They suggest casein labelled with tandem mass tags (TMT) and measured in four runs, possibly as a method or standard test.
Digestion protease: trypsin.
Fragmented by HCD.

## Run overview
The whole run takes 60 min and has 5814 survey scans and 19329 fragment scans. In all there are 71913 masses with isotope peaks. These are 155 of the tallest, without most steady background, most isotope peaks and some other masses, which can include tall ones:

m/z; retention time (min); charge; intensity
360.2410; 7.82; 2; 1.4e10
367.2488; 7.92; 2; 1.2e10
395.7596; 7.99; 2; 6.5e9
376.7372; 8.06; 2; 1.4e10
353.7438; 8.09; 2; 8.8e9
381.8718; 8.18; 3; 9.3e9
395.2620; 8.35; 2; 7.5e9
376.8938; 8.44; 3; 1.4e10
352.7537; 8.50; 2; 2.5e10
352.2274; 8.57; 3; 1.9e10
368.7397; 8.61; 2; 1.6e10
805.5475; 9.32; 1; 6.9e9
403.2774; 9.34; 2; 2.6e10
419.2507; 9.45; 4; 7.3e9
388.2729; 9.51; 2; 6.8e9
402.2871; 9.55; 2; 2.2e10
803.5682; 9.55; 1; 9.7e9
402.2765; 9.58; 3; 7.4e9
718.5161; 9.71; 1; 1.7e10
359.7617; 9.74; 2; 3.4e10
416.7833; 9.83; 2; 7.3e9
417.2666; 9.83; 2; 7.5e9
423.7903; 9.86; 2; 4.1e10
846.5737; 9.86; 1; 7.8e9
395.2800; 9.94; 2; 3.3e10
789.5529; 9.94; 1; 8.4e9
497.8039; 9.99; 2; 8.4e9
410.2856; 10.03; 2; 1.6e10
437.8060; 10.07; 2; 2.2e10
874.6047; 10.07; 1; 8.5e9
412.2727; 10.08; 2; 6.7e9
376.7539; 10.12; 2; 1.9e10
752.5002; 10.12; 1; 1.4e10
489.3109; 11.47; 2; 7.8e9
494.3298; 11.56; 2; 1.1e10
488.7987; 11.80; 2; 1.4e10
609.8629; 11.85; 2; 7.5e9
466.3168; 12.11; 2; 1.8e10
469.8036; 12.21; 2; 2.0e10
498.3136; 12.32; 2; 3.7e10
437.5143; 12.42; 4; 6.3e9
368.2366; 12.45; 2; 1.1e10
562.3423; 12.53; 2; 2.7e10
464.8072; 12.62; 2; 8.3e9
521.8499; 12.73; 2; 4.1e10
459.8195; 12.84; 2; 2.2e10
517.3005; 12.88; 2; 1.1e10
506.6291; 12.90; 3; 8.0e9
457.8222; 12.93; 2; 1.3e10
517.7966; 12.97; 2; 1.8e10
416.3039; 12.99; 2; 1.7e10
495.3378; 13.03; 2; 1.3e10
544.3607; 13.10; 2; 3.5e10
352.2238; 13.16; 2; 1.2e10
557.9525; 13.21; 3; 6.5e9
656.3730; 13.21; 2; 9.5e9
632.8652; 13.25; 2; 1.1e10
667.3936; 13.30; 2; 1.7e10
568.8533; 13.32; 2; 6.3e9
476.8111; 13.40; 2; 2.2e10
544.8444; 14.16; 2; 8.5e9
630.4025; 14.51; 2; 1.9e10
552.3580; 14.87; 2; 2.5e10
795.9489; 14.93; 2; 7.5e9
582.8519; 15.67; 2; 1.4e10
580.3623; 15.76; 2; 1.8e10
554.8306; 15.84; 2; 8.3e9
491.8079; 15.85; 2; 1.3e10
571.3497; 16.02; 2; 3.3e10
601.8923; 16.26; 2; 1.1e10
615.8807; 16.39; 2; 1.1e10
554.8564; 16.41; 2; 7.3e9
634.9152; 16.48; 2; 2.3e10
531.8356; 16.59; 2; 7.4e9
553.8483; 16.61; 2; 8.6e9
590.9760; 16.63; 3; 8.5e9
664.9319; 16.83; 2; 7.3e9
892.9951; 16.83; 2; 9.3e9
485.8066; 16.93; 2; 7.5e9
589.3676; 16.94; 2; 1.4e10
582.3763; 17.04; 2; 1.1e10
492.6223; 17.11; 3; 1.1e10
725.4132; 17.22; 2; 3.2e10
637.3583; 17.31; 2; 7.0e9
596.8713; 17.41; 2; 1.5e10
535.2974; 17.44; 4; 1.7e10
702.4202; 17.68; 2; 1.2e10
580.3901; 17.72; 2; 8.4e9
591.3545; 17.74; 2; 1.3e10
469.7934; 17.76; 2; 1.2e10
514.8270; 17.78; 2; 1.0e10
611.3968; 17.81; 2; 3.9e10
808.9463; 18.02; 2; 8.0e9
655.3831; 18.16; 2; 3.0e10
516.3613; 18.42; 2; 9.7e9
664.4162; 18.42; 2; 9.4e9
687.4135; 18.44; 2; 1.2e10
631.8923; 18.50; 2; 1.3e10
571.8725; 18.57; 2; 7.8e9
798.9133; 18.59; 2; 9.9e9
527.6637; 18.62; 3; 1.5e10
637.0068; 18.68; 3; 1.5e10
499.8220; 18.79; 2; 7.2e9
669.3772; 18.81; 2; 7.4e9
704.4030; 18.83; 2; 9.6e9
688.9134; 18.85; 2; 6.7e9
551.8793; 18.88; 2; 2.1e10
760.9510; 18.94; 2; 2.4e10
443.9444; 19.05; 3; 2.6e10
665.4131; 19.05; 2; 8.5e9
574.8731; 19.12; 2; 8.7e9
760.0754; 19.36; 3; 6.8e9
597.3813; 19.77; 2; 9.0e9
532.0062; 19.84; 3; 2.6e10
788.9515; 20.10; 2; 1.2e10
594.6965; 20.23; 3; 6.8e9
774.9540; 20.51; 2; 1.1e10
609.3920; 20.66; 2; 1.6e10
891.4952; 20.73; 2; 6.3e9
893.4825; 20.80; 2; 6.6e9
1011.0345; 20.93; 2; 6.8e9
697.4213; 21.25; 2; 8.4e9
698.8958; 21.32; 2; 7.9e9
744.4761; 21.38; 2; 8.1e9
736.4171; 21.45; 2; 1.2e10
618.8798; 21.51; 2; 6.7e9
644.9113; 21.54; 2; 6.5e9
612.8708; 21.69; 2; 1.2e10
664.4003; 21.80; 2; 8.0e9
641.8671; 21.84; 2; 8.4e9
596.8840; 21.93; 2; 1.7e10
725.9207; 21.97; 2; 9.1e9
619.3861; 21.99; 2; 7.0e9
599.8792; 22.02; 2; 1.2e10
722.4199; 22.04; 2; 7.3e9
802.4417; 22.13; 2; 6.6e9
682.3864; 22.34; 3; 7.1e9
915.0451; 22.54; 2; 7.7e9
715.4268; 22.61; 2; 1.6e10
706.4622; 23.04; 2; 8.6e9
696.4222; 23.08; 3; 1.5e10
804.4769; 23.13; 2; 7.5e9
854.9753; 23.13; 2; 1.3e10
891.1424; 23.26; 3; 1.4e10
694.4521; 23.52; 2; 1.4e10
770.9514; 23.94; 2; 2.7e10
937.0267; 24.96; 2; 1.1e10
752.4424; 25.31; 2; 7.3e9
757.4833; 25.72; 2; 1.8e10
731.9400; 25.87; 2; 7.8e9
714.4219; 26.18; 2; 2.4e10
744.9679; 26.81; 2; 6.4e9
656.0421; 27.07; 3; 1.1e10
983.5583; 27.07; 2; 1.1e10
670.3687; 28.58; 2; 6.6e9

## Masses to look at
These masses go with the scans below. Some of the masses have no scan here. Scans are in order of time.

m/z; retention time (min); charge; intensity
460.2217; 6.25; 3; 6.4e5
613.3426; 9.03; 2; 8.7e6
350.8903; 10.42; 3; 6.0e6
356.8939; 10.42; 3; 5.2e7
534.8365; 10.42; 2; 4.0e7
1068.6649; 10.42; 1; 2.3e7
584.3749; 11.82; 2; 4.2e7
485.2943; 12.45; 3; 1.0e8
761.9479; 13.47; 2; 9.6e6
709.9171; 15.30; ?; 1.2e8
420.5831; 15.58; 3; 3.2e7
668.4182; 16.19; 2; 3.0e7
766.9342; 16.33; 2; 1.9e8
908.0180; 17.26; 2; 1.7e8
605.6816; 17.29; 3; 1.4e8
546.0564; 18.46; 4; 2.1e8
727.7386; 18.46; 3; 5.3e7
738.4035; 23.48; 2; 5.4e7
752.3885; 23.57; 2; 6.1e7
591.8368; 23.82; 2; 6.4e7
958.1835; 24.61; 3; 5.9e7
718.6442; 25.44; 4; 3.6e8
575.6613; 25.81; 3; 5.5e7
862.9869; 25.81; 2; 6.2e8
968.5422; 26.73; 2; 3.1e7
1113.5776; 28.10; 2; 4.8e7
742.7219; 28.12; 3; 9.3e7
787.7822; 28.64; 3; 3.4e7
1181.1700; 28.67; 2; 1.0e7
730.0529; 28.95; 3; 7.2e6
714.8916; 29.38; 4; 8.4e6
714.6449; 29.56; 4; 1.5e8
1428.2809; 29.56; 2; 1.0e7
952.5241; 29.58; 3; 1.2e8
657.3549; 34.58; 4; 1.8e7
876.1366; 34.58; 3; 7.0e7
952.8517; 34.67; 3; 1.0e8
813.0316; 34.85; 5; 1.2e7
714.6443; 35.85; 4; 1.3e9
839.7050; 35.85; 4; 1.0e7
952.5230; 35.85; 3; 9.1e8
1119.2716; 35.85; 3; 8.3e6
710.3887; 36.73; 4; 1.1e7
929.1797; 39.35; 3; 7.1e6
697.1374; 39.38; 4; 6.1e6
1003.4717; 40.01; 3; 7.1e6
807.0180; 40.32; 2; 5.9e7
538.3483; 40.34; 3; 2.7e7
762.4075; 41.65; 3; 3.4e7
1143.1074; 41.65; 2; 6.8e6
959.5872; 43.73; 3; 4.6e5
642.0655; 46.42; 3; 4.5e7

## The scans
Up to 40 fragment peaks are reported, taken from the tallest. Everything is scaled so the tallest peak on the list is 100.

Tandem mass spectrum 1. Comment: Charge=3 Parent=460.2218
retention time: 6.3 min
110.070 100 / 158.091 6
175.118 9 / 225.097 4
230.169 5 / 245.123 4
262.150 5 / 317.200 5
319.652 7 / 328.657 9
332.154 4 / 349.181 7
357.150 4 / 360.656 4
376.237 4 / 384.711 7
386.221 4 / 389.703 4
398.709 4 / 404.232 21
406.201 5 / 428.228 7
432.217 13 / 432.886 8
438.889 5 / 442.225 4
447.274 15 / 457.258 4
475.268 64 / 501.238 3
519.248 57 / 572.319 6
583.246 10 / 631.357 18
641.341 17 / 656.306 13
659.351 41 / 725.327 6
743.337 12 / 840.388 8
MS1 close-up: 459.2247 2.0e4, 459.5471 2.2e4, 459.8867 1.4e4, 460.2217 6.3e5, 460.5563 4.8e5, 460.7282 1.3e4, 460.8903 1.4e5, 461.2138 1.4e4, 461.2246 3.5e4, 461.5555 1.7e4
Proposed peptide: [+229.1629]-SSAPSHSM[+15.9949]SSR
Probability: 99%
Labelled peaks:
175.118 y1
262.150 y2
349.181 y3
583.246 y5
360.656 y6^2+
317.200 b1
404.232 b2
475.268 b3
572.319 b4
659.351 b5
398.709 b6^2+
442.225 b7^2+
158.091 y1-NH3
245.123 y2-NH3
332.154 y3-NH3
432.217 y4-CH4SO
519.248 y5-CH4SO
656.306 y6-CH4SO
328.657 y6-CH4SO^2+
743.337 y7-CH4SO
840.388 y8-CH4SO
386.221 b2-H2O
457.258 b3-H2O
641.341 b5-H2O
389.703 b6-H2O^2+
376.237 a2
447.274 a3
631.357 a5
438.889 parent-CH4SO^3+
225.097 int(SH)
110.070 immonium H
230.169 tag ion

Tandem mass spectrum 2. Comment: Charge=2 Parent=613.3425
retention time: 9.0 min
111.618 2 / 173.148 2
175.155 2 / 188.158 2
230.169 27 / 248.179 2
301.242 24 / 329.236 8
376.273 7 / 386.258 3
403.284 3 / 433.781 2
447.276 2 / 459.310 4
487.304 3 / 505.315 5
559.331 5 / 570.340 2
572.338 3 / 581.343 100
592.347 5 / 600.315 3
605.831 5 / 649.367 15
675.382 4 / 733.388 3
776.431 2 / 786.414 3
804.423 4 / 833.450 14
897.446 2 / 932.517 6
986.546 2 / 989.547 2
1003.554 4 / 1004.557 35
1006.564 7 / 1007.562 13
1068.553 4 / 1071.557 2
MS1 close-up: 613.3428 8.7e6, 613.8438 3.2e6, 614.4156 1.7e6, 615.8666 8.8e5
Proposed peptide: [+229.1629]-VGTM[+15.9949]SEK[+229.1629]
Probability: 99%
Labelled peaks:
376.273 y1
505.315 y2
592.347 y3
897.446 y6
329.236 b1
386.258 b2
487.304 b3
675.382 y4-CH4SO
776.431 y5-CH4SO
833.450 y6-CH4SO
570.340 b4-CH4SO
786.414 b6-CH4SO
301.242 a1
459.310 a3
581.343 parent-CH4SO^2+
230.169 tag ion

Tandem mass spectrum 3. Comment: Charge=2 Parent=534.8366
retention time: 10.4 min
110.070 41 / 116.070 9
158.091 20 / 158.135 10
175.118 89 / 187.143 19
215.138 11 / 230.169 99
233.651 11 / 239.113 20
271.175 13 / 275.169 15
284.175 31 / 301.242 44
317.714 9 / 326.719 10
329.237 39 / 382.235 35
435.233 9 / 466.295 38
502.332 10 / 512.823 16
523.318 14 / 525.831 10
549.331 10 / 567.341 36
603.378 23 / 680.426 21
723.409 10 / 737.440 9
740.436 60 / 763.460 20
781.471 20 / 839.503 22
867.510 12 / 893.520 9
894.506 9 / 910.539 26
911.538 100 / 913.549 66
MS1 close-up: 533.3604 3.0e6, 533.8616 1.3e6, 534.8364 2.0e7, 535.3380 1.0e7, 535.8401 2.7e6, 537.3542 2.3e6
Proposed peptide: [+229.1629]-VHTLTLR
Probability: 99%
Labelled peaks:
175.118 y1
502.332 y4
603.378 y5
740.436 y6
329.237 b1
466.295 b2
567.341 b3
680.426 b4
781.471 b5
158.091 y1-NH3
271.175 y2-NH3
723.409 y6-NH3
549.331 b3-H2O
763.460 b5-H2O
382.235 b5-H2O^2+
301.242 a1
525.831 parent-H2O^2+
187.143 int(TL-CO)
215.138 int(TL)
239.113 int(HT)
110.070 immonium H
230.169 tag ion

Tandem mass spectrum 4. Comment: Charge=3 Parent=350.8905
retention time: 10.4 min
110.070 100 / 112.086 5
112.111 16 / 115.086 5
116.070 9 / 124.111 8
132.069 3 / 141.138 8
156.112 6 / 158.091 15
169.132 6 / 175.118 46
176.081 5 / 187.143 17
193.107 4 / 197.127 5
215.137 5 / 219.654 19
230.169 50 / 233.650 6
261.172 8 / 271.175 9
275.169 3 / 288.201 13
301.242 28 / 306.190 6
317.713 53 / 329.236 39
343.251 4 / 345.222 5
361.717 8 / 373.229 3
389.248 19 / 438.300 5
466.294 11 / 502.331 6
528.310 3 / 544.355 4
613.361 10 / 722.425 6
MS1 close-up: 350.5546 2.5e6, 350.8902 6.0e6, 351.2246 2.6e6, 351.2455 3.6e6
Compared with scan 3, this peptide measures about 18.01 Da lighter. Recurring here: scan 3's b1, b2, y1 and y4. Shifted by that mass: that scan's y6 to 722.425.
Proposed peptide: [+229.1629]-VHT[-18.0106]LTLR
Probability: 90%
Labelled peaks:
175.118 y1
288.201 y2
389.248 y3
502.331 y4
722.425 y6
361.717 y6^2+
329.236 b1
466.294 b2
233.650 b2^2+
275.169 b3^2+
158.091 y1-NH3
271.175 y2-NH3
373.229 b5-H2O^2+
301.242 a1
438.300 a2
169.132 int(T[-18.0106]L-CO)
187.143 int(LT-CO)
197.127 int(T[-18.0106]L)
215.137 int(LT)
110.070 immonium H
112.086 immonium R-NH3
230.169 tag ion

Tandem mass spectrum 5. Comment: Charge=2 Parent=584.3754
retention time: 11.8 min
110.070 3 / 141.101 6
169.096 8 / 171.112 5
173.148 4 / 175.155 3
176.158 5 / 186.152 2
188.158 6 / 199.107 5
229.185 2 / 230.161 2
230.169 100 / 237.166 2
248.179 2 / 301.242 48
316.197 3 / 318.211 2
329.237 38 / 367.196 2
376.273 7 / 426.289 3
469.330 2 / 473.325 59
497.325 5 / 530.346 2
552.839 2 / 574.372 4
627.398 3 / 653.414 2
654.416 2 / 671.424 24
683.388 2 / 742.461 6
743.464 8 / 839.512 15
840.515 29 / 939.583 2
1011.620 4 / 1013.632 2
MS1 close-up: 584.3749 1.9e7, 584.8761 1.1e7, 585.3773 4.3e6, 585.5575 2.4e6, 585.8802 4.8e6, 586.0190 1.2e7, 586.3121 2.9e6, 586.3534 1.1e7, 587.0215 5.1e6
Proposed peptide: [+229.1629]-VPAPTPK[+229.1629]
Probability: 99%
Labelled peaks:
376.273 y1
473.325 y2
574.372 y3
671.424 y4
742.461 y5
839.512 y6
329.237 b1
426.289 b2
497.325 b3
653.414 y4-H2O
301.242 a1
469.330 a3
141.101 int(PA-CO)
169.096 int(PA)
171.112 int(PT-CO)
199.107 int(PT)
367.196 int(PAPT)
230.169 tag ion

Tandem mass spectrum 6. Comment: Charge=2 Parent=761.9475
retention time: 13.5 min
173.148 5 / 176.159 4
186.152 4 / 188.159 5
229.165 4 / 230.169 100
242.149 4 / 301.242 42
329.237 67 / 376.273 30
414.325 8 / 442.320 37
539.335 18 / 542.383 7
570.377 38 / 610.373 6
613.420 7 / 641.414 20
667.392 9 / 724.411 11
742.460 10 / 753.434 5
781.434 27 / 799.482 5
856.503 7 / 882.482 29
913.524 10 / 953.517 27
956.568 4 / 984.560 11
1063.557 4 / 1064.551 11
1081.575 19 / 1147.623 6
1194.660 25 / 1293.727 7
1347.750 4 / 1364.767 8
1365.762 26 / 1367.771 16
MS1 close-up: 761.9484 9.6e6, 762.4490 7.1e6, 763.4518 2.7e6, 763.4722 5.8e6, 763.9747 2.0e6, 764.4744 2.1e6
Proposed peptide: [+229.1629]-VIQATGGGAYK[+229.1629]
Probability: 99%
Labelled peaks:
376.273 y1
539.335 y2
610.373 y3
667.392 y4
724.411 y5
781.434 y6
882.482 y7
953.517 y8
1081.575 y9
1194.660 y10
329.237 b1
442.320 b2
570.377 b3
641.414 b4
742.460 b5
799.482 b6
856.503 b7
913.524 b8
984.560 b9
1147.623 b10
1063.557 y9-H2O
1064.551 y9-NH3
301.242 a1
414.325 a2
542.383 a3
613.420 a4
956.568 a9
753.434 parent-NH3^2+
242.149 int(IQ)
230.169 tag ion

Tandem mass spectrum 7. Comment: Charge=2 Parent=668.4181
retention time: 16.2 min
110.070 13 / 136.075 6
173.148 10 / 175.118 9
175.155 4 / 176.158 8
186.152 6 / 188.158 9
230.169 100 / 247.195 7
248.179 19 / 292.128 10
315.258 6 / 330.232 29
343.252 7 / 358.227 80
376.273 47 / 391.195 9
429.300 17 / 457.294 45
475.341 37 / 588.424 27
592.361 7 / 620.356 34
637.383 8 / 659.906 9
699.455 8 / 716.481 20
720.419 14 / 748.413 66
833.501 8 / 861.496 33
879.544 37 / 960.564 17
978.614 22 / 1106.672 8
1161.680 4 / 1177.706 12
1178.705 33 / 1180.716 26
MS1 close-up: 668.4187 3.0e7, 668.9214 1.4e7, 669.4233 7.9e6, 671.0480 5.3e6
Proposed peptide: [+229.1629]-QVYQIVK[+229.1629]
Probability: 90%
Labelled peaks:
376.273 y1
475.341 y2
588.424 y3
716.481 y4
879.544 y5
978.614 y6
358.227 b1
457.294 b2
620.356 b3
748.413 b4
861.496 b5
960.564 b6
699.455 y4-NH3
330.232 a1
429.300 a2
592.361 a3
720.419 a4
833.501 a5
659.906 parent-NH3^2+
292.128 int(YQ)
391.195 int(VYQ)
136.075 immonium Y
230.169 tag ion

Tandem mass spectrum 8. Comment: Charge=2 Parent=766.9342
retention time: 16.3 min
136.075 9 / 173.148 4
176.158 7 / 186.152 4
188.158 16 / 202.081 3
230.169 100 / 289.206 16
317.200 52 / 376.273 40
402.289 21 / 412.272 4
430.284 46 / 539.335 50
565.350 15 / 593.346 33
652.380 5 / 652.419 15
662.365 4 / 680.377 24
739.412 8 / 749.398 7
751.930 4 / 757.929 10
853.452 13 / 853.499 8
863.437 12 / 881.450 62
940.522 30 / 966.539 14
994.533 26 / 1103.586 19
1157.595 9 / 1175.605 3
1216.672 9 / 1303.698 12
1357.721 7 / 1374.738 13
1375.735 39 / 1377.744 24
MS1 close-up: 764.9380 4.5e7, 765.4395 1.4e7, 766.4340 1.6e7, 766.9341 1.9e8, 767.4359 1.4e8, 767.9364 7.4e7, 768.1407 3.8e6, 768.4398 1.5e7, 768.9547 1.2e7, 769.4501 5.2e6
Proposed peptide: [+229.1629]-SLYSSNIYK[+229.1629]
Probability: 99%
Labelled peaks:
376.273 y1
539.335 y2
652.419 y3
853.499 y5
940.522 y6
1103.586 y7
1216.672 y8
317.200 b1
430.284 b2
593.346 b3
680.377 b4
881.450 b6
994.533 b7
1157.595 b8
412.272 b2-H2O
662.365 b4-H2O
749.398 b5-H2O
863.437 b6-H2O
289.206 a1
402.289 a2
565.350 a3
652.380 a4
853.452 a6
966.539 a7
757.929 parent-H2O^2+
202.081 int(SN)
136.075 immonium Y
230.169 tag ion

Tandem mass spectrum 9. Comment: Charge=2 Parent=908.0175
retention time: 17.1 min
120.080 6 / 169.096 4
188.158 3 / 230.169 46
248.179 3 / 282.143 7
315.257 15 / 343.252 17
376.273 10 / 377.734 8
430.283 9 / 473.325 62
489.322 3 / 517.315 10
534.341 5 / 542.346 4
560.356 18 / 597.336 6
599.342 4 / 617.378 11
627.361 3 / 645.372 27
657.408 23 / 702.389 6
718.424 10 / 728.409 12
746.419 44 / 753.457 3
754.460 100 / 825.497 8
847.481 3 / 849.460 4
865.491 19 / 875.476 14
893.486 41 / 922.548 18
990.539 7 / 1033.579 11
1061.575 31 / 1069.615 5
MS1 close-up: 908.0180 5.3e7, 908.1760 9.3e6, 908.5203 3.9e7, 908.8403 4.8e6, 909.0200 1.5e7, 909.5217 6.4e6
Proposed peptide: [+229.1629]-ISSQTFPAPPSPK[+229.1629]
Probability: 99%
Labelled peaks:
376.273 y1
473.325 y2
560.356 y3
657.408 y4
754.460 y5
825.497 y6
922.548 y7
1069.615 y8
343.252 b1
430.283 b2
517.315 b3
645.372 b4
746.419 b5
893.486 b6
990.539 b7
1061.575 b8
542.346 y3-H2O
627.361 b4-H2O
728.409 b5-H2O
875.476 b6-H2O
315.257 a1
489.322 a3
617.378 a4
718.424 a5
865.491 a6
1033.579 a8
169.096 int(PA)
282.143 int(PPS)
120.080 immonium F
230.169 tag ion

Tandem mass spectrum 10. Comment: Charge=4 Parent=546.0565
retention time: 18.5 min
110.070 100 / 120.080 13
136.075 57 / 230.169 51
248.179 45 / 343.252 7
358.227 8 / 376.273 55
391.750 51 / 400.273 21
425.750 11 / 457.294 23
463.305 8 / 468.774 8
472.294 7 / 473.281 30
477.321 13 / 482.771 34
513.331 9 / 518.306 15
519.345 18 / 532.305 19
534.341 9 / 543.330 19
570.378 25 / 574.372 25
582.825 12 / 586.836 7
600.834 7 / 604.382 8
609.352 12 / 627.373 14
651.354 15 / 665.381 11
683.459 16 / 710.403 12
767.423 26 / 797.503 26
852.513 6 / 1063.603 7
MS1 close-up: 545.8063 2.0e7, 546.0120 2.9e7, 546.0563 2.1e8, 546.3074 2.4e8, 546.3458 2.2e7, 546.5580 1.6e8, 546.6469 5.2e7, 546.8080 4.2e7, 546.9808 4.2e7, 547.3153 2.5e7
Proposed peptide: [+229.1629]-ELHIQNVHMYLPTK[+229.1629]
Probability: 99%
Labelled peaks:
376.273 y1
477.321 y2
574.372 y3
472.294 b2
609.352 b3
425.750 b5^2+
482.771 b6^2+
1063.603 b7
532.305 b7^2+
600.834 b8^2+
110.070 immonium H
136.075 immonium Y
230.169 tag ion

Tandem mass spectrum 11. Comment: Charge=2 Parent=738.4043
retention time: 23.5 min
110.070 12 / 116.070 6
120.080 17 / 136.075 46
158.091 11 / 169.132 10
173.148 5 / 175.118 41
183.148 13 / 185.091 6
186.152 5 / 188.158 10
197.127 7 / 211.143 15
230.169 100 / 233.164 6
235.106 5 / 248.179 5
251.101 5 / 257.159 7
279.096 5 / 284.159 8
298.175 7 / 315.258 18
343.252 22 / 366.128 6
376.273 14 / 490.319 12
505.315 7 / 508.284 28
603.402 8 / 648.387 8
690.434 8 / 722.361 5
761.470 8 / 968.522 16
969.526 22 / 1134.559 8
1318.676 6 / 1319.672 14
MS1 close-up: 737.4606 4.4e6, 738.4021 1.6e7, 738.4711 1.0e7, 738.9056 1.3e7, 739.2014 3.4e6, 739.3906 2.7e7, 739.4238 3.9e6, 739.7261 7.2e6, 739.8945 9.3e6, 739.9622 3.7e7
Proposed peptide: [+229.1629]-LFLSYDYAVR
Probability: 99%
Labelled peaks:
175.118 y1
508.284 y4
343.252 b1
490.319 b2
603.402 b3
690.434 b4
968.522 b6
158.091 y1-NH3
257.159 y2-NH3
315.258 a1
235.106 int(YA)
251.101 int(SY)
279.096 int(YD)
366.128 int(SYD)
120.080 immonium F
136.075 immonium Y
230.169 tag ion

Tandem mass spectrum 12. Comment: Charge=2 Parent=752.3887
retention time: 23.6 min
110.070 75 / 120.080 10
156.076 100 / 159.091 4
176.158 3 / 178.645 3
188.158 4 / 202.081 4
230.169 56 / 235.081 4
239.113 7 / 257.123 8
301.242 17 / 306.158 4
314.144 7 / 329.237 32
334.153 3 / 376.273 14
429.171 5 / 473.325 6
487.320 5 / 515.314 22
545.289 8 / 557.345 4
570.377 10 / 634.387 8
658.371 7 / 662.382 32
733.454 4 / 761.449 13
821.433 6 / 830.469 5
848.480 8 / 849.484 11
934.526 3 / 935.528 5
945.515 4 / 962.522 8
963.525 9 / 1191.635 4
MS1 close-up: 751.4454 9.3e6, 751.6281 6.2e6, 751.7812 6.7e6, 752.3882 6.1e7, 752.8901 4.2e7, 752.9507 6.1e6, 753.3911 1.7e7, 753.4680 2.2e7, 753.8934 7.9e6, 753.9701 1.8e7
Proposed peptide: [+229.1629]-VWFVSNIDGTH
Probability: 99%
Labelled peaks:
156.076 y1
257.123 y2
314.144 y3
429.171 y4
329.237 b1
515.314 b2
662.382 b3
761.449 b4
848.480 b5
962.522 b6
239.113 y2-H2O
830.469 b5-H2O
301.242 a1
487.320 a2
634.387 a3
733.454 a4
934.526 a6
202.081 int(SN)
306.158 int(WF-CO)
334.153 int(WF)
110.070 immonium H
120.080 immonium F
159.091 immonium W
230.169 tag ion
963.525 b6 13C

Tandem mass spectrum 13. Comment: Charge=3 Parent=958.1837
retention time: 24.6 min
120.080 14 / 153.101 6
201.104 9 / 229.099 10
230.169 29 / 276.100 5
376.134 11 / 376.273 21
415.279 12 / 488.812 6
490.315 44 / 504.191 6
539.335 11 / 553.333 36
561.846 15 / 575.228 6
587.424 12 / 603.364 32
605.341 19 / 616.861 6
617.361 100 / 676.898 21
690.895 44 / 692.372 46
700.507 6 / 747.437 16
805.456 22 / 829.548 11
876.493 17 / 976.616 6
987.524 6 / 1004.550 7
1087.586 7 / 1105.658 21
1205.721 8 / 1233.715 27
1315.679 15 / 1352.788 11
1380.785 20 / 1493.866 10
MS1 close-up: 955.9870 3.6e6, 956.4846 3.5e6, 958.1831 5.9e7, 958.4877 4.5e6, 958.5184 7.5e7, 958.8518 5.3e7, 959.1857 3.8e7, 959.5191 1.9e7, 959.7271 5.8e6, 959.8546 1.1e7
Proposed peptide: [+229.1629]-K[+229.1629]IEFEQFLPM[+15.9949]MQAISN[+0.9840]NK[+229.1629]
Probability: 45%
Other possibilities: [+229.1629]-K[+229.1629]IEFEQFLPMM[+15.9949]QAISN[+0.9840]NK[+229.1629] (35%); [+229.1629]-K[+229.1629]IEFEQFLP[+15.9949]MMQAISN[+0.9840]NK[+229.1629] (15%)
Labelled peaks for the first candidate:
376.273 y1
490.315 y2
605.341 y3
692.372 y4
805.456 y5
876.493 y6
1004.550 y7
587.424 b1
700.507 b2
829.548 b3
415.279 b3^2+
976.616 b4
488.812 b4^2+
1105.658 b5
553.333 b5^2+
1233.715 b6
617.361 b6^2+
1380.785 b7
690.895 b7^2+
1493.866 b8
747.437 b8^2+
987.524 y7-NH3
1315.679 y10-CH4SO
1205.721 a6
1352.788 a7
376.134 int(PM[+15.9949]M)
504.191 int(PM[+15.9949]MQ)
575.228 int(PM[+15.9949]MQA)
120.080 immonium F
230.169 tag ion

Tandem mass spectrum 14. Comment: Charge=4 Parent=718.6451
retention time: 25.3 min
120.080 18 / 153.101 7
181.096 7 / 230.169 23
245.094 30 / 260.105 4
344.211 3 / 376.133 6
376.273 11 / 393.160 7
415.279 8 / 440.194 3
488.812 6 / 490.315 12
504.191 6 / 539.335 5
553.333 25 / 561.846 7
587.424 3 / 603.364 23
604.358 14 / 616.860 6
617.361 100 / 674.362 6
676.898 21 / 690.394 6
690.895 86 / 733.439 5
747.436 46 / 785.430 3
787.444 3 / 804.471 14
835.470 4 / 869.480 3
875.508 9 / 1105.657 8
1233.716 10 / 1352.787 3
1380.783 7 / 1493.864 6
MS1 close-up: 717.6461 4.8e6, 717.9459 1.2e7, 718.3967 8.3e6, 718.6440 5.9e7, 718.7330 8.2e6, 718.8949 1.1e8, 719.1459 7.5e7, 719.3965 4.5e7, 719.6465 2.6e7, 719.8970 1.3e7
Proposed peptide: [+229.1629]-K[+229.1629]IEFEQFLPM[+15.9949]MQAISNNK[+229.1629]
Probability: 90%
Other possibilities: [+229.1629]-K[+229.1629]IEFEQFLPMM[+15.9949]QAISNNK[+229.1629] (10%)
Labelled peaks for the first candidate:
376.273 y1
490.315 y2
604.358 y3
804.471 y5
875.508 y6
587.424 b1
415.279 b3^2+
488.812 b4^2+
1105.657 b5
553.333 b5^2+
1233.716 b6
617.361 b6^2+
1380.783 b7
690.895 b7^2+
1493.864 b8
747.436 b8^2+
869.480 b10^2+
674.362 y4-NH3
787.444 y5-NH3
1352.787 a7
245.094 int(PM[+15.9949])
260.105 int(MQ)
376.133 int(PM[+15.9949]M)
504.191 int(PM[+15.9949]MQ)
120.080 immonium F
230.169 tag ion

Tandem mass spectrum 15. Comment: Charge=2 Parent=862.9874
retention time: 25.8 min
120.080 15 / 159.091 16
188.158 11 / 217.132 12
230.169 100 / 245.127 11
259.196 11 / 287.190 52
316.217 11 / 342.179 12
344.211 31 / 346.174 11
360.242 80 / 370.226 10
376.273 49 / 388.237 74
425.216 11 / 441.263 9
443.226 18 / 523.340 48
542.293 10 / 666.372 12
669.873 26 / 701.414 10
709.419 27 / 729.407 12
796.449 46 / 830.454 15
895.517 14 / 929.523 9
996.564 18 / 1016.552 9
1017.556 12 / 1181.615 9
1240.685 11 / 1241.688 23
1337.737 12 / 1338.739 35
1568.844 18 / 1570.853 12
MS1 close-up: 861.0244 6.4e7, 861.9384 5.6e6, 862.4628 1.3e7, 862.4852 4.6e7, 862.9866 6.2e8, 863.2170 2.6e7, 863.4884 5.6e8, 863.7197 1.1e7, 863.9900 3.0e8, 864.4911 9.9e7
Proposed peptide: [+229.1629]-GTPPFTVSWFK[+229.1629]
Probability: 99%
Labelled peaks:
376.273 y1
523.340 y2
709.419 y3
796.449 y4
895.517 y5
996.564 y6
1240.685 y8
1337.737 y9
287.190 b1
388.237 b2
729.407 b5
830.454 b6
929.523 b7
1016.552 b8
370.226 b2-H2O
259.196 a1
360.242 a2
701.414 a5
217.132 int(PF-CO)
245.127 int(PF)
342.179 int(PPF)
346.174 int(PFT)
443.226 int(TPPF)
542.293 int(PPFTV)
120.080 immonium F
159.091 immonium W
230.169 tag ion
1017.556 b8 13C

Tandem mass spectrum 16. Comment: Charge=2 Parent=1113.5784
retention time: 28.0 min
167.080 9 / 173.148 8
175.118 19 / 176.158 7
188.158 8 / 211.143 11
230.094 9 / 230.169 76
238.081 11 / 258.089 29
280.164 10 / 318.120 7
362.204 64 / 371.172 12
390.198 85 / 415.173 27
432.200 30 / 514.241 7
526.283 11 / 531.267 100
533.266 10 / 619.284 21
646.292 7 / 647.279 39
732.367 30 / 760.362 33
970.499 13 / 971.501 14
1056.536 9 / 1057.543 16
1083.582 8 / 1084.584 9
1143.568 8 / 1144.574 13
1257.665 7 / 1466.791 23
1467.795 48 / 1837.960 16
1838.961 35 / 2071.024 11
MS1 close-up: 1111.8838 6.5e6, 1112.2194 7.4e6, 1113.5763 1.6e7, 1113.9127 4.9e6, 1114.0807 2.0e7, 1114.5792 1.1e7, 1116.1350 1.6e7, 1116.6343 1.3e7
Proposed peptide: [+229.1629]-C[+57.0215]PC[+57.0215]LPLLSPSLLDVPC[+57.0215]R
Probability: 99%
Labelled peaks:
175.118 y1
432.200 y3
531.267 y4
646.292 y5
1056.536 y9
1143.568 y10
1466.791 y13
390.198 b1
647.279 b3
760.362 b4
970.499 b6
1083.582 b7
318.120 y2-NH3
415.173 y3-NH3
514.241 y4-NH3
362.204 a1
619.284 a3
732.367 a4
211.143 int(LP)
230.094 int(PC[+57.0215]-CO)
258.089 int(PC[+57.0215])
371.172 int(PC[+57.0215]L)
526.283 int(PSLLD)
230.169 tag ion
971.501 b6 13C
1084.584 b7 13C

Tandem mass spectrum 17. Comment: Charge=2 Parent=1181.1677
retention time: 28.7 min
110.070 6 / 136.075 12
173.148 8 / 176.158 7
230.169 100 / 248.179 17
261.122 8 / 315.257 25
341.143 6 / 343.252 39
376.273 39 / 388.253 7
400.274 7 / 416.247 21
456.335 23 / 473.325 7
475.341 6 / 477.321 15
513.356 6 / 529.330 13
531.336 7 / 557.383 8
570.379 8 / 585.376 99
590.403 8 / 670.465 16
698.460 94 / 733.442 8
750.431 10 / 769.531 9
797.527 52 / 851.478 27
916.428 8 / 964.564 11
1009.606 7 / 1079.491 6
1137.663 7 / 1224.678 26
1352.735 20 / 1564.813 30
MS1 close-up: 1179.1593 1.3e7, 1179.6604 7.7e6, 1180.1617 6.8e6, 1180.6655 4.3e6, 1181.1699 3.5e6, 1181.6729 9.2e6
Proposed peptide: [+229.1629]-IIELVPDGAPYITC[+57.0215]ITK[+229.1629]
Probability: 99%
Labelled peaks:
376.273 y1
477.321 y2
590.403 y3
750.431 y4
851.478 y5
964.564 y6
1224.678 y8
1352.735 y10
1564.813 y12
343.252 b1
456.335 b2
585.376 b3
698.460 b4
797.527 b5
1009.606 b7
1137.663 b9
315.257 a1
557.383 a3
670.465 a4
769.531 a5
261.122 int(PY)
341.143 int(PDGA)
136.075 immonium Y
230.169 tag ion

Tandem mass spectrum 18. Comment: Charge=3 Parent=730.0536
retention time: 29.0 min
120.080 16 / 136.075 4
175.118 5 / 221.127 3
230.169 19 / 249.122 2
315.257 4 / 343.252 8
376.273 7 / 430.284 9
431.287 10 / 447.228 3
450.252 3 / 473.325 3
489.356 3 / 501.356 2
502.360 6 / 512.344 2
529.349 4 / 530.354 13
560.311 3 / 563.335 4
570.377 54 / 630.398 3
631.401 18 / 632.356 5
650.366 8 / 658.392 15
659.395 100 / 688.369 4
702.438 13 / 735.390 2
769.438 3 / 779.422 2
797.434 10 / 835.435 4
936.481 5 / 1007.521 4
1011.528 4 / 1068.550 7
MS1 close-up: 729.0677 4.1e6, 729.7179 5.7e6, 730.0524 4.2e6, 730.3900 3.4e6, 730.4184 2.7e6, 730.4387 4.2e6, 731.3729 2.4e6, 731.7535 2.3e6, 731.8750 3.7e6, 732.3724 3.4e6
Proposed peptide: [+229.1629]-YGISFVDGLATFQISNAR
Probability: 99%
Labelled peaks:
175.118 y1
447.228 y4
560.311 y5
688.369 y6
835.435 y7
936.481 y8
1007.521 y9
450.252 b2
563.335 b3
650.366 b4
797.434 b5
1011.528 b7
1068.550 b8
632.356 b4-H2O
779.422 b5-H2O
769.438 a5
120.080 immonium F
136.075 immonium Y
230.169 tag ion

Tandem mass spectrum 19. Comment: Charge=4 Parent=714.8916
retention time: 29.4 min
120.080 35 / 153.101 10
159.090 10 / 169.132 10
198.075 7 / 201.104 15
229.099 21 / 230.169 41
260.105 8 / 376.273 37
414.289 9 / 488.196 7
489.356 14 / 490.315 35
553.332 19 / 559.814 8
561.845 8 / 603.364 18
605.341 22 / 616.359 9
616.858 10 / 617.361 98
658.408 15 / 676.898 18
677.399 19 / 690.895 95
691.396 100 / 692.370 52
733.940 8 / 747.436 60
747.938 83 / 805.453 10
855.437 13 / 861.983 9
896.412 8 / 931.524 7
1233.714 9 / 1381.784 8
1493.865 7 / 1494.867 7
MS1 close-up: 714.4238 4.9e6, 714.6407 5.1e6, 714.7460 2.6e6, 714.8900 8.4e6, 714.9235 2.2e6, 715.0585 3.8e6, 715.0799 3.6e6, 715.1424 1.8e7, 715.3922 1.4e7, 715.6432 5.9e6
Against scan 14, this peptide measures about 15.01 Da lighter. The peaks in common include that scan's b5^2+, b6, b6^2+, b7^2+, b8, b8^2+, y1 and y2.
Proposed peptide: [+229.1629]-K[+229.1629]IEFEQFLPMMQAISN[+0.9840]NK[+229.1629]
Probability: 98%
Labelled peaks:
376.273 y1
490.315 y2
605.341 y3
692.370 y4
805.453 y5
553.332 b5^2+
1233.714 b6
617.361 b6^2+
690.895 b7^2+
1493.865 b8
747.436 b8^2+
201.104 int(PM-CO)
229.099 int(PM)
260.105 int(MQ)
488.196 int(PMMQ)
120.080 immonium F
230.169 tag ion
691.396 b7^2+ 13C
747.938 b8^2+ 13C
1494.867 b8 13C

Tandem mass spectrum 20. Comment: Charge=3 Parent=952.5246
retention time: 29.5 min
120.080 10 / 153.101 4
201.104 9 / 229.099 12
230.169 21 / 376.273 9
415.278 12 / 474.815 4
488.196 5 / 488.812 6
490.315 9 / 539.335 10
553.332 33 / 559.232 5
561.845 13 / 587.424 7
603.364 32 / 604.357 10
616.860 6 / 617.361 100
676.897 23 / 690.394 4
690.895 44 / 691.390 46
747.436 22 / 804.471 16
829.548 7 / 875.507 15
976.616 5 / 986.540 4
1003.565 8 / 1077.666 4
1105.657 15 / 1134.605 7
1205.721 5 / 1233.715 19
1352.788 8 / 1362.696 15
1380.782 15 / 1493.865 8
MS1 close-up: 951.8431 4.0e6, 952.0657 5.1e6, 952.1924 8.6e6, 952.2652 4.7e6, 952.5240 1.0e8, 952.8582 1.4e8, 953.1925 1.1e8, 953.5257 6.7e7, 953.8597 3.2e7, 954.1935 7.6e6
Compared with scan 19, the neutral mass is about 0.99 Da lighter. Shared peaks include that scan's b5^2+, b6, b6^2+, b7^2+, b8, b8^2+, y1 and y2. Shifted by that mass: scan 19's y3 to 604.357, y4 to 691.390, y5 to 804.471.
Proposed peptide: [+229.1629]-K[+229.1629]IEFEQFLPMMQAISNNK[+229.1629]
Probability: 99%
Labelled peaks:
376.273 y1
490.315 y2
604.357 y3
691.390 y4
804.471 y5
875.507 y6
1003.565 y7
1134.605 y8
1362.696 y10
587.424 b1
829.548 b3
415.278 b3^2+
976.616 b4
488.812 b4^2+
1105.657 b5
553.332 b5^2+
1233.715 b6
617.361 b6^2+
1380.782 b7
690.895 b7^2+
1493.865 b8
747.436 b8^2+
986.540 y7-NH3
1077.666 a5
1205.721 a6
1352.788 a7
201.104 int(PM-CO)
229.099 int(PM)
488.196 int(PMMQ)
559.232 int(PMMQA)
120.080 immonium F
230.169 tag ion

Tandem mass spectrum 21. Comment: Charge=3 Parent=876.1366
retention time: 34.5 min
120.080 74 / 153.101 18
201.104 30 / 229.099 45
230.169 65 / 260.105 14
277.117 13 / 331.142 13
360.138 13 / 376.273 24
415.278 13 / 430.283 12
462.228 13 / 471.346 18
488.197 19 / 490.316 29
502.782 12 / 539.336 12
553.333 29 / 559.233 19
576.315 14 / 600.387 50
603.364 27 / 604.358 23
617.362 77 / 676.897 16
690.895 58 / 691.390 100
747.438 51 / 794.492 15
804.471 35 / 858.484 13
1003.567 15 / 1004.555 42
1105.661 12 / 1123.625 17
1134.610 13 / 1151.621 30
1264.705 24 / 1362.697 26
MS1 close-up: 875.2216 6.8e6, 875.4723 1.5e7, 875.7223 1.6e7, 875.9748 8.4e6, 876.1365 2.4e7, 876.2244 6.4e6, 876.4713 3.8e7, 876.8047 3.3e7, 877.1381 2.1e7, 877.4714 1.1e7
Compared with scan 20, this peptide measures about 229.16 Da lighter. The peaks in common include that scan's y1, y2, y3, y4, y5, y7, y8 and y10. Shifted by that mass, divided by the ion's charge: that scan's b3 to 600.387, b6 to 1004.555, b6^2+ to 502.782, b7 to 1151.621, b7^2+ to 576.315.
Proposed peptide: K[+229.1629]IEFEQFLPMMQAISNNK[+229.1629]
Probability: 95%
Labelled peaks:
376.273 y1
490.316 y2
604.358 y3
691.390 y4
804.471 y5
1003.567 y7
1134.610 y8
1362.697 y10
471.346 b2
600.387 b3
1004.555 b6
502.782 b6^2+
1151.621 b7
576.315 b7^2+
1264.705 b8
858.484 b5-H2O
1123.625 a7
201.104 int(PM-CO)
229.099 int(PM)
260.105 int(MQ)
277.117 int(EF)
331.142 int(MQA)
360.138 int(PMM)
488.197 int(PMMQ)
559.233 int(PMMQA)
120.080 immonium F
230.169 tag ion

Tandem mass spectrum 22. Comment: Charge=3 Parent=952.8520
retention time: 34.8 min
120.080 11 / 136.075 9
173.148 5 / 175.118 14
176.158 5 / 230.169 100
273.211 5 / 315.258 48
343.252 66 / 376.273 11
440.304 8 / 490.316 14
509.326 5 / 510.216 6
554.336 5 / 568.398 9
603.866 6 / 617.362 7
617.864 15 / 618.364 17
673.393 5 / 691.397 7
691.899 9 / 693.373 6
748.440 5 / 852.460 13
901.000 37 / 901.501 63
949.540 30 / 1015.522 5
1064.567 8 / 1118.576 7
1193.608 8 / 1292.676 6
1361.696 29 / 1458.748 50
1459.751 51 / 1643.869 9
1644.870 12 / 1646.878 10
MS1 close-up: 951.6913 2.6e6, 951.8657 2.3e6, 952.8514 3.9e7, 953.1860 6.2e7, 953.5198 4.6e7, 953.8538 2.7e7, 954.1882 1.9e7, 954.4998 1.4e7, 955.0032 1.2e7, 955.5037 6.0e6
Proposed peptide: [+229.1629]-K[+229.1629]IEFEQ[+0.9840]FLPMMQAISNNK[+229.1629]
Probability: 25%
Other possibilities: [+229.1629]-K[+229.1629]IEFEQFLPMMQ[+0.9840]AISNNK[+229.1629] (15%); something else (60%)
Labelled peaks for the first candidate:
376.273 y1
490.316 y2
691.397 y4
617.864 b6^2+
673.393 y4-H2O
1458.748 y11-NH3
1118.576 b15-NH3^2+
120.080 immonium F
230.169 tag ion
618.364 b6^2+ 13C
1459.751 y11-NH3 13C

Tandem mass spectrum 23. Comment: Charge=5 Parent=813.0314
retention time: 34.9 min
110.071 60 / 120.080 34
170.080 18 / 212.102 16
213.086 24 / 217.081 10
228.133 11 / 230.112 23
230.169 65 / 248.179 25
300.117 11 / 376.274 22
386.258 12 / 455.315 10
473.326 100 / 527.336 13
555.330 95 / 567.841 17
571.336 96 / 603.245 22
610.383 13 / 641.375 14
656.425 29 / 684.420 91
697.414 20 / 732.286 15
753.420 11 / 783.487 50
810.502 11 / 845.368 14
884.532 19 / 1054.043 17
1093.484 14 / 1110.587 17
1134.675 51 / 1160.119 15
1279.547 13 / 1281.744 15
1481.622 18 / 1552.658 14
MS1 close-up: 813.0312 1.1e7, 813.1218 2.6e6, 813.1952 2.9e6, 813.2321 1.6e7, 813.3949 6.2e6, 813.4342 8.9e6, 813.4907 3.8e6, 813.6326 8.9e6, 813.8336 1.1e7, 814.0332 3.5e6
Proposed peptide: [+229.1629]-AVGNIVTGTDEQTQVVLNC[+57.0215]DVLSHFPNLLSHPK[+229.1629]
Probability: 90%
Labelled peaks:
376.274 y1
473.326 y2
610.383 y3
697.414 y4
810.502 y5
1134.675 y8
567.841 y8^2+
1281.744 y9
641.375 y9^2+
753.420 y11^2+
1054.043 y16^2+
1110.587 y17^2+
1160.119 y18^2+
571.336 b4
684.420 b5
783.487 b6
884.532 b7
455.315 y2-H2O
656.425 a5
212.102 int(PN)
217.081 int(TD)
228.133 int(NI)
230.112 int(QT)
110.071 immonium H
120.080 immonium F
230.169 tag ion

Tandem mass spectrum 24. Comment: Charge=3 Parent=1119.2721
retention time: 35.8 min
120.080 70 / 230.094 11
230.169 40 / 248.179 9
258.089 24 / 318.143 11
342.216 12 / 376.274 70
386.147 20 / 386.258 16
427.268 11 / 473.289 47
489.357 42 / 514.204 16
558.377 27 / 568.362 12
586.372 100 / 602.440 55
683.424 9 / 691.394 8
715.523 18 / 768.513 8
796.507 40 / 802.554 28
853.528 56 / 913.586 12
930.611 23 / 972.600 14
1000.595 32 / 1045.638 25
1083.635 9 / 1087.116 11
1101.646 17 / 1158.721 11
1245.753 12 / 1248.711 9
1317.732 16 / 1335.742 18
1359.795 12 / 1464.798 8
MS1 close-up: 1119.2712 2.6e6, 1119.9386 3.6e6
Proposed peptide: [+229.1629]-GVSLPLGFTFSFPC[+57.0215]QQNSLDQSILLK[+229.1629] at M+1
Probability: 90%
Labelled peaks:
376.274 y1
489.357 y2
602.440 y3
715.523 y4
802.554 y5
930.611 y6
1045.638 y7
1158.721 y8
1245.753 y9
1359.795 y10
386.258 b2
473.289 b3
586.372 b4
683.424 b5
796.507 b6
853.528 b7
1000.595 b8
1101.646 b9
1248.711 b10
1335.742 b11
913.586 y6-NH3
568.362 b4-H2O
1083.635 b9-H2O
1317.732 b11-H2O
1464.798 b12-H2O
558.377 a4
768.513 a6
972.600 a8
230.094 int(PC[+57.0215]-CO)
258.089 int(PC[+57.0215])
386.147 int(PC[+57.0215]Q)
514.204 int(PC[+57.0215]QQ)
120.080 immonium F
230.169 tag ion

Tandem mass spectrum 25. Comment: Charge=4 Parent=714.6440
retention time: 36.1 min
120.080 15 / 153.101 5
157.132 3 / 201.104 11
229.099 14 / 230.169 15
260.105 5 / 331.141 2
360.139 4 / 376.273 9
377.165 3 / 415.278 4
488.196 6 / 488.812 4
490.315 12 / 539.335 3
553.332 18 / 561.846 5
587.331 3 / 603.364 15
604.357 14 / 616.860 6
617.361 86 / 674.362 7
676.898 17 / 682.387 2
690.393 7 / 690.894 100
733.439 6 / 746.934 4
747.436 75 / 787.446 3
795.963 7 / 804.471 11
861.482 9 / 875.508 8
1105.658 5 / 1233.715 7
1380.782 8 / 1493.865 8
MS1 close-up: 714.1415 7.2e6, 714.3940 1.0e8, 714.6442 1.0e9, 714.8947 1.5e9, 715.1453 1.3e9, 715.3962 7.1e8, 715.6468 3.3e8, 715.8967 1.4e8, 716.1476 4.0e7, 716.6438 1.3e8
Same neutral mass as scan 20, in a different charge state, but 7 min later. Recurring here: that scan's b7^2+, b8, b8^2+, y1, y2, y3, y5 and y6.
Proposed peptide: [+229.1629]-K[+229.1629]IEFEQFLPMMQAISNNK[+229.1629]
Probability: 99%
Labelled peaks:
376.273 y1
490.315 y2
604.357 y3
804.471 y5
875.508 y6
415.278 b3^2+
488.812 b4^2+
1105.658 b5
553.332 b5^2+
1233.715 b6
617.361 b6^2+
1380.782 b7
690.894 b7^2+
1493.865 b8
747.436 b8^2+
795.963 b9^2+
861.482 b10^2+
587.331 y3-NH3
674.362 y4-NH3
787.446 y5-NH3
682.387 b7-NH3^2+
201.104 int(PM-CO)
229.099 int(PM)
260.105 int(MQ)
331.141 int(MQA)
360.139 int(PMM)
488.196 int(PMMQ)
120.080 immonium F
230.169 tag ion

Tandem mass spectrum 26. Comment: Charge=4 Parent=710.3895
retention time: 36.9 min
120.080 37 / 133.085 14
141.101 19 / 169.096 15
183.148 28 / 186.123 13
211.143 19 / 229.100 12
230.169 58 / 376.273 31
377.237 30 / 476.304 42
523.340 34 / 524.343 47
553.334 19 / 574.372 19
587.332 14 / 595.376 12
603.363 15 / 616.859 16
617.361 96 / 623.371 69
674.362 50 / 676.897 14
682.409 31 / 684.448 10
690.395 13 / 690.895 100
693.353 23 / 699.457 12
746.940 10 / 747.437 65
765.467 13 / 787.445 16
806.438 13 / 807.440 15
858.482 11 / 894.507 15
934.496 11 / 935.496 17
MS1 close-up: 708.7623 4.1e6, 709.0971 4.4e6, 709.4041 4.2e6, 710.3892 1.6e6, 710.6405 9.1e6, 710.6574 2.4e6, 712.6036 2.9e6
Proposed peptide: [+229.1629]-K[+229.1629]IEFEQFLPMMQAISN[-17.0265]NK[+229.1629]
Probability: 35%
Other possibilities: [+229.1629]-K[+229.1629]IEFEQFLPMMQAISNN[-17.0265]K[+229.1629] (35%); something else (30%)
Labelled peaks for the first candidate:
376.273 y1
587.332 y3
674.362 y4
787.445 y5
858.482 y6
553.334 b5^2+
617.361 b6^2+
690.895 b7^2+
747.437 b8^2+
120.080 immonium F
230.169 tag ion

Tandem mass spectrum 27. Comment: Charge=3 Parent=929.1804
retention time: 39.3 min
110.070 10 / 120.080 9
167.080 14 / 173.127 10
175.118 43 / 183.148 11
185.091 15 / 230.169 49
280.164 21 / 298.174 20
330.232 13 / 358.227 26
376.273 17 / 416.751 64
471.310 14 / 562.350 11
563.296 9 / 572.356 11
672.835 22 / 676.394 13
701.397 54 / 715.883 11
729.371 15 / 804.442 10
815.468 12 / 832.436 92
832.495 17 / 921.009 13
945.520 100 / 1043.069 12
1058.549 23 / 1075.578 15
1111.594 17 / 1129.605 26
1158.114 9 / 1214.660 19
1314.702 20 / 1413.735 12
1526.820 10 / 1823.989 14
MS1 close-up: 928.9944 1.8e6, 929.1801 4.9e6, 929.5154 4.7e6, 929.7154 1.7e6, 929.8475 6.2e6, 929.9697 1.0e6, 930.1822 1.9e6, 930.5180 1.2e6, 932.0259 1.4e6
Proposed peptide: [+229.1629]-QLTEMLPSILNQLGADSLTSLRR
Probability: 99%
Labelled peaks:
175.118 y1
832.495 y7
416.751 y7^2+
1075.578 y10
715.883 y13^2+
921.009 y17^2+
1043.069 y19^2+
1158.114 y21^2+
1214.660 y22^2+
358.227 b1
471.310 b2
572.356 b3
701.397 b4
832.436 b5
945.520 b6
1129.605 b8
815.468 y7-NH3
1058.549 y10-NH3
1413.735 y13-NH3
1526.820 y14-NH3
1823.989 y17-NH3
1111.594 b8-H2O
330.232 a1
804.442 a5
167.080 int(PS-H2O)
185.091 int(PS)
280.164 int(LPS-H2O)
298.174 int(LPS)
230.169 tag ion

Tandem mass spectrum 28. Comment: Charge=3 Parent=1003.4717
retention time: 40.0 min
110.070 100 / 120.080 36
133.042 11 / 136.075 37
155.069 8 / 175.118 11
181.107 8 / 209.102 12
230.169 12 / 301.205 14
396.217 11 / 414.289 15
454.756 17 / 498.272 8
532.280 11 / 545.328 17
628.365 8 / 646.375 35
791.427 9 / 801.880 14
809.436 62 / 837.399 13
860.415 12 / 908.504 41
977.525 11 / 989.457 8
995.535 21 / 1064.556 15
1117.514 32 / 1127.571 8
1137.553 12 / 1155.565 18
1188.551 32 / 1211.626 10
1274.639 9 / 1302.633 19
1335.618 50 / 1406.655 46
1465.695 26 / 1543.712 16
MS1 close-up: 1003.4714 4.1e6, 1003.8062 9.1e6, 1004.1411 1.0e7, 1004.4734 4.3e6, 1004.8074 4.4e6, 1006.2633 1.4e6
Proposed peptide: [+229.1629]-AIMTYVSC[+57.0215]FYHAFAGAEQAETAANR
Probability: 99%
Labelled peaks:
175.118 y1
532.280 y5
860.415 y8
989.457 y9
1117.514 y11
1188.551 y12
1335.618 y13
1406.655 y14
1543.712 y15
301.205 b1
414.289 b2
545.328 b3
646.375 b4
809.436 b5
908.504 b6
995.535 b7
1155.565 b8
1302.633 b9
1465.695 b10
801.880 b11^2+
837.399 b12^2+
628.365 b4-H2O
791.427 b5-H2O
977.525 b7-H2O
1137.553 b8-H2O
1127.571 a8
1274.639 a9
181.107 int(HA-CO)
209.102 int(HA)
110.070 immonium H
120.080 immonium F
133.042 immonium C(cam)
136.075 immonium Y
230.169 tag ion

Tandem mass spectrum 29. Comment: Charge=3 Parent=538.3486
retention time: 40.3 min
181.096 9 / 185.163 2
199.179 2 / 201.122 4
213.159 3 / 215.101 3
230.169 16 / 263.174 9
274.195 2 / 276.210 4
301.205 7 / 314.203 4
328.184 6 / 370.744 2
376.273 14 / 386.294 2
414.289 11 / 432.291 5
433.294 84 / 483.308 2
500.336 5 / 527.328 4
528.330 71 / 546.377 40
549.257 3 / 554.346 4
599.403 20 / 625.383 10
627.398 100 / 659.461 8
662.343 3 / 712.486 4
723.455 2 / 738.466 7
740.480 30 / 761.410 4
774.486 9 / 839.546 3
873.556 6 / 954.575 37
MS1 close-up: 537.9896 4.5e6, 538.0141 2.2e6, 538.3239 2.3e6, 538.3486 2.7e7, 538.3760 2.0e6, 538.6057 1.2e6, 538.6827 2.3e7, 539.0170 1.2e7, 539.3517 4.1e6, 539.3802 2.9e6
Proposed peptide: [+229.1629]-ALNVIVDLLGK[+229.1629]
Probability: 99%
Labelled peaks:
376.273 y1
433.294 y2
546.377 y3
659.461 y4
774.486 y5
873.556 y6
301.205 b1
414.289 b2
528.330 b3
627.398 b4
740.480 b5
839.546 b6
954.575 b7
723.455 b5-NH3
386.294 a2
500.336 a3
599.403 a4
712.486 a5
185.163 int(VI-CO)
213.159 int(VI)
215.101 int(VD)
328.184 int(IVD)
230.169 tag ion

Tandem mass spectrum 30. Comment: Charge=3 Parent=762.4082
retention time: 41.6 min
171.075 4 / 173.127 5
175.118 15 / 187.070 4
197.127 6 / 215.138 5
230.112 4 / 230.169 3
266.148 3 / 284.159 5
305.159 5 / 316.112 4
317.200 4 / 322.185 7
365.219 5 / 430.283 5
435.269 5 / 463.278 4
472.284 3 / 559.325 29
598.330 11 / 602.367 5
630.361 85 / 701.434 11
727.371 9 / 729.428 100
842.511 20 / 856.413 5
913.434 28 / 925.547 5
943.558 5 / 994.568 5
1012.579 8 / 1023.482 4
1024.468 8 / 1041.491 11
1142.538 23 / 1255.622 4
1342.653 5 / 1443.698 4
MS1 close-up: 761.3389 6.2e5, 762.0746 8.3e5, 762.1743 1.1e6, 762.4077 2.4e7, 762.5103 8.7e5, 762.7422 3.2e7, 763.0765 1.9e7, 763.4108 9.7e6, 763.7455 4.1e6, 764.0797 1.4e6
Proposed peptide: [+229.1629]-SLEAVITSLTQGEEYLFR
Probability: 99%
Labelled peaks:
175.118 y1
322.185 y2
435.269 y3
598.330 y4
727.371 y5
856.413 y6
913.434 y7
1041.491 y8
1142.538 y9
1255.622 y10
1342.653 y11
1443.698 y12
317.200 b1
430.283 b2
559.325 b3
630.361 b4
729.428 b5
842.511 b6
943.558 b7
305.159 y2-NH3
1023.482 y8-H2O
1024.468 y8-NH3
925.547 b7-H2O
1012.579 b8-H2O
602.367 a4
701.434 a5
187.070 int(GE)
197.127 int(IT-H2O)
215.138 int(IT)
230.112 int(TQ)
316.112 int(GEE)
230.169 tag ion

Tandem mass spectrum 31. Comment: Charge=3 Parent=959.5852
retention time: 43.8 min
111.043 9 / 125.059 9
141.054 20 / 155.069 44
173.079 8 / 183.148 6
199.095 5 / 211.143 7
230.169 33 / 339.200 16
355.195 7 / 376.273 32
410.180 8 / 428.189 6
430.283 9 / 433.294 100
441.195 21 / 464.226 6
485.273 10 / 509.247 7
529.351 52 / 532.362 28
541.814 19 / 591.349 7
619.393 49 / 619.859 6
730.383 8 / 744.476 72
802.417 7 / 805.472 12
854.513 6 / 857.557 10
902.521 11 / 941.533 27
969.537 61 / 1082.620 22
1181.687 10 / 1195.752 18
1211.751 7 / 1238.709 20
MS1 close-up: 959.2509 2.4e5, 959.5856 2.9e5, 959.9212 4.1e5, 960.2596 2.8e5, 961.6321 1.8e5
Proposed peptide: [+229.1629]-SLVPLEDLVGIISLPLQIPTLGK[+229.1629] at M+3
Probability: 55%
Other possibilities: [+229.1629]-SLVPLEDVLGIISLPLQIPTLGK[+229.1629] at M+3 (15%); [+229.1629]-SLVPLEDLVGIISLPLQ[+0.9840]IPTLGK[+229.1629] at M+2 (5%); something else (25%)
Labelled peaks for the first candidate:
376.273 y1
433.294 y2
744.476 y5
857.557 y6
1195.752 y9
430.283 b2
529.351 b3
339.200 int(PLQ)
230.169 tag ion

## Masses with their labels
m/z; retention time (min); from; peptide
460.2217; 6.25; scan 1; [+229.1629]-SSAPSHSM[+15.9949]SSR
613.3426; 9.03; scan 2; [+229.1629]-VGTM[+15.9949]SEK[+229.1629]
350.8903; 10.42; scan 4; [+229.1629]-VHT[-18.0106]LTLR
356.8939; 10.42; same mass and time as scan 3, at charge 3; [+229.1629]-VHTLTLR
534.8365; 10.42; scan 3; [+229.1629]-VHTLTLR
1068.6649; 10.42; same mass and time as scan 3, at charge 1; [+229.1629]-VHTLTLR
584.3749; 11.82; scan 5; [+229.1629]-VPAPTPK[+229.1629]
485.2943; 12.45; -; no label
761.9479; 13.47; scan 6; [+229.1629]-VIQATGGGAYK[+229.1629]
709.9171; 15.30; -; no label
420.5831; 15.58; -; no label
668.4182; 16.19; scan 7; [+229.1629]-QVYQIVK[+229.1629]
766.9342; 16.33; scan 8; [+229.1629]-SLYSSNIYK[+229.1629]
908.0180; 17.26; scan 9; [+229.1629]-ISSQTFPAPPSPK[+229.1629]
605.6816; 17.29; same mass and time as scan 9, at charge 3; [+229.1629]-ISSQTFPAPPSPK[+229.1629]
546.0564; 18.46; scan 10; [+229.1629]-ELHIQNVHMYLPTK[+229.1629]
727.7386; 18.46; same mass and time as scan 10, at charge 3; [+229.1629]-ELHIQNVHMYLPTK[+229.1629]
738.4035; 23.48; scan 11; [+229.1629]-LFLSYDYAVR
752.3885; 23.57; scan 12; [+229.1629]-VWFVSNIDGTH
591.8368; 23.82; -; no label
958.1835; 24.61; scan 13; [+229.1629]-K[+229.1629]IEFEQFLPM[+15.9949]MQAISN[+0.9840]NK[+229.1629] (site uncertain)
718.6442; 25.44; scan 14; [+229.1629]-K[+229.1629]IEFEQFLPM[+15.9949]MQAISNNK[+229.1629] (site uncertain)
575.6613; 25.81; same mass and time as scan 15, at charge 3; [+229.1629]-GTPPFTVSWFK[+229.1629]
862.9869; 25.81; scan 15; [+229.1629]-GTPPFTVSWFK[+229.1629]
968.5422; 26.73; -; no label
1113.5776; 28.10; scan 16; [+229.1629]-C[+57.0215]PC[+57.0215]LPLLSPSLLDVPC[+57.0215]R
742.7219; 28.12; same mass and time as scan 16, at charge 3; [+229.1629]-C[+57.0215]PC[+57.0215]LPLLSPSLLDVPC[+57.0215]R
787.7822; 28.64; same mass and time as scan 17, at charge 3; [+229.1629]-IIELVPDGAPYITC[+57.0215]ITK[+229.1629]
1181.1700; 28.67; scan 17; [+229.1629]-IIELVPDGAPYITC[+57.0215]ITK[+229.1629]
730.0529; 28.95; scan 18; [+229.1629]-YGISFVDGLATFQISNAR
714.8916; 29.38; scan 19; [+229.1629]-K[+229.1629]IEFEQFLPMMQAISN[+0.9840]NK[+229.1629]
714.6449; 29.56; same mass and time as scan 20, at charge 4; [+229.1629]-K[+229.1629]IEFEQFLPMMQAISNNK[+229.1629]
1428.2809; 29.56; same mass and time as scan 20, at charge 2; [+229.1629]-K[+229.1629]IEFEQFLPMMQAISNNK[+229.1629]
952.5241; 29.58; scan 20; [+229.1629]-K[+229.1629]IEFEQFLPMMQAISNNK[+229.1629]
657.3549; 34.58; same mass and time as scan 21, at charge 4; K[+229.1629]IEFEQFLPMMQAISNNK[+229.1629]
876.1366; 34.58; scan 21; K[+229.1629]IEFEQFLPMMQAISNNK[+229.1629]
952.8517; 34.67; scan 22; [+229.1629]-K[+229.1629]IEFEQ[+0.9840]FLPMMQAISNNK[+229.1629] (only a guess)
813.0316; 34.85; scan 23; [+229.1629]-AVGNIVTGTDEQTQVVLNC[+57.0215]DVLSHFPNLLSHPK[+229.1629]
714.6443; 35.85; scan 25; [+229.1629]-K[+229.1629]IEFEQFLPMMQAISNNK[+229.1629]
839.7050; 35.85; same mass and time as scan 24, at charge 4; [+229.1629]-GVSLPLGFTFSFPC[+57.0215]QQNSLDQSILLK[+229.1629] at M+1
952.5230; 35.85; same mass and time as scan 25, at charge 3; [+229.1629]-K[+229.1629]IEFEQFLPMMQAISNNK[+229.1629]
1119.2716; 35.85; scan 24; [+229.1629]-GVSLPLGFTFSFPC[+57.0215]QQNSLDQSILLK[+229.1629] at M+1
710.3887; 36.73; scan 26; [+229.1629]-K[+229.1629]IEFEQFLPMMQAISN[-17.0265]NK[+229.1629] (only a guess)
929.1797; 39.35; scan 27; [+229.1629]-QLTEMLPSILNQLGADSLTSLRR
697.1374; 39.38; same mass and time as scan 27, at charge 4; [+229.1629]-QLTEMLPSILNQLGADSLTSLRR
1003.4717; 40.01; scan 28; [+229.1629]-AIMTYVSC[+57.0215]FYHAFAGAEQAETAANR
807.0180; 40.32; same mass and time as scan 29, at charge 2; [+229.1629]-ALNVIVDLLGK[+229.1629]
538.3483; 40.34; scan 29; [+229.1629]-ALNVIVDLLGK[+229.1629]
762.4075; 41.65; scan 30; [+229.1629]-SLEAVITSLTQGEEYLFR
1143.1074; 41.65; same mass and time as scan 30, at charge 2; [+229.1629]-SLEAVITSLTQGEEYLFR
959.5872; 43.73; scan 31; [+229.1629]-SLVPLEDLVGIISLPLQIPTLGK[+229.1629] at M+3 (uncertain)
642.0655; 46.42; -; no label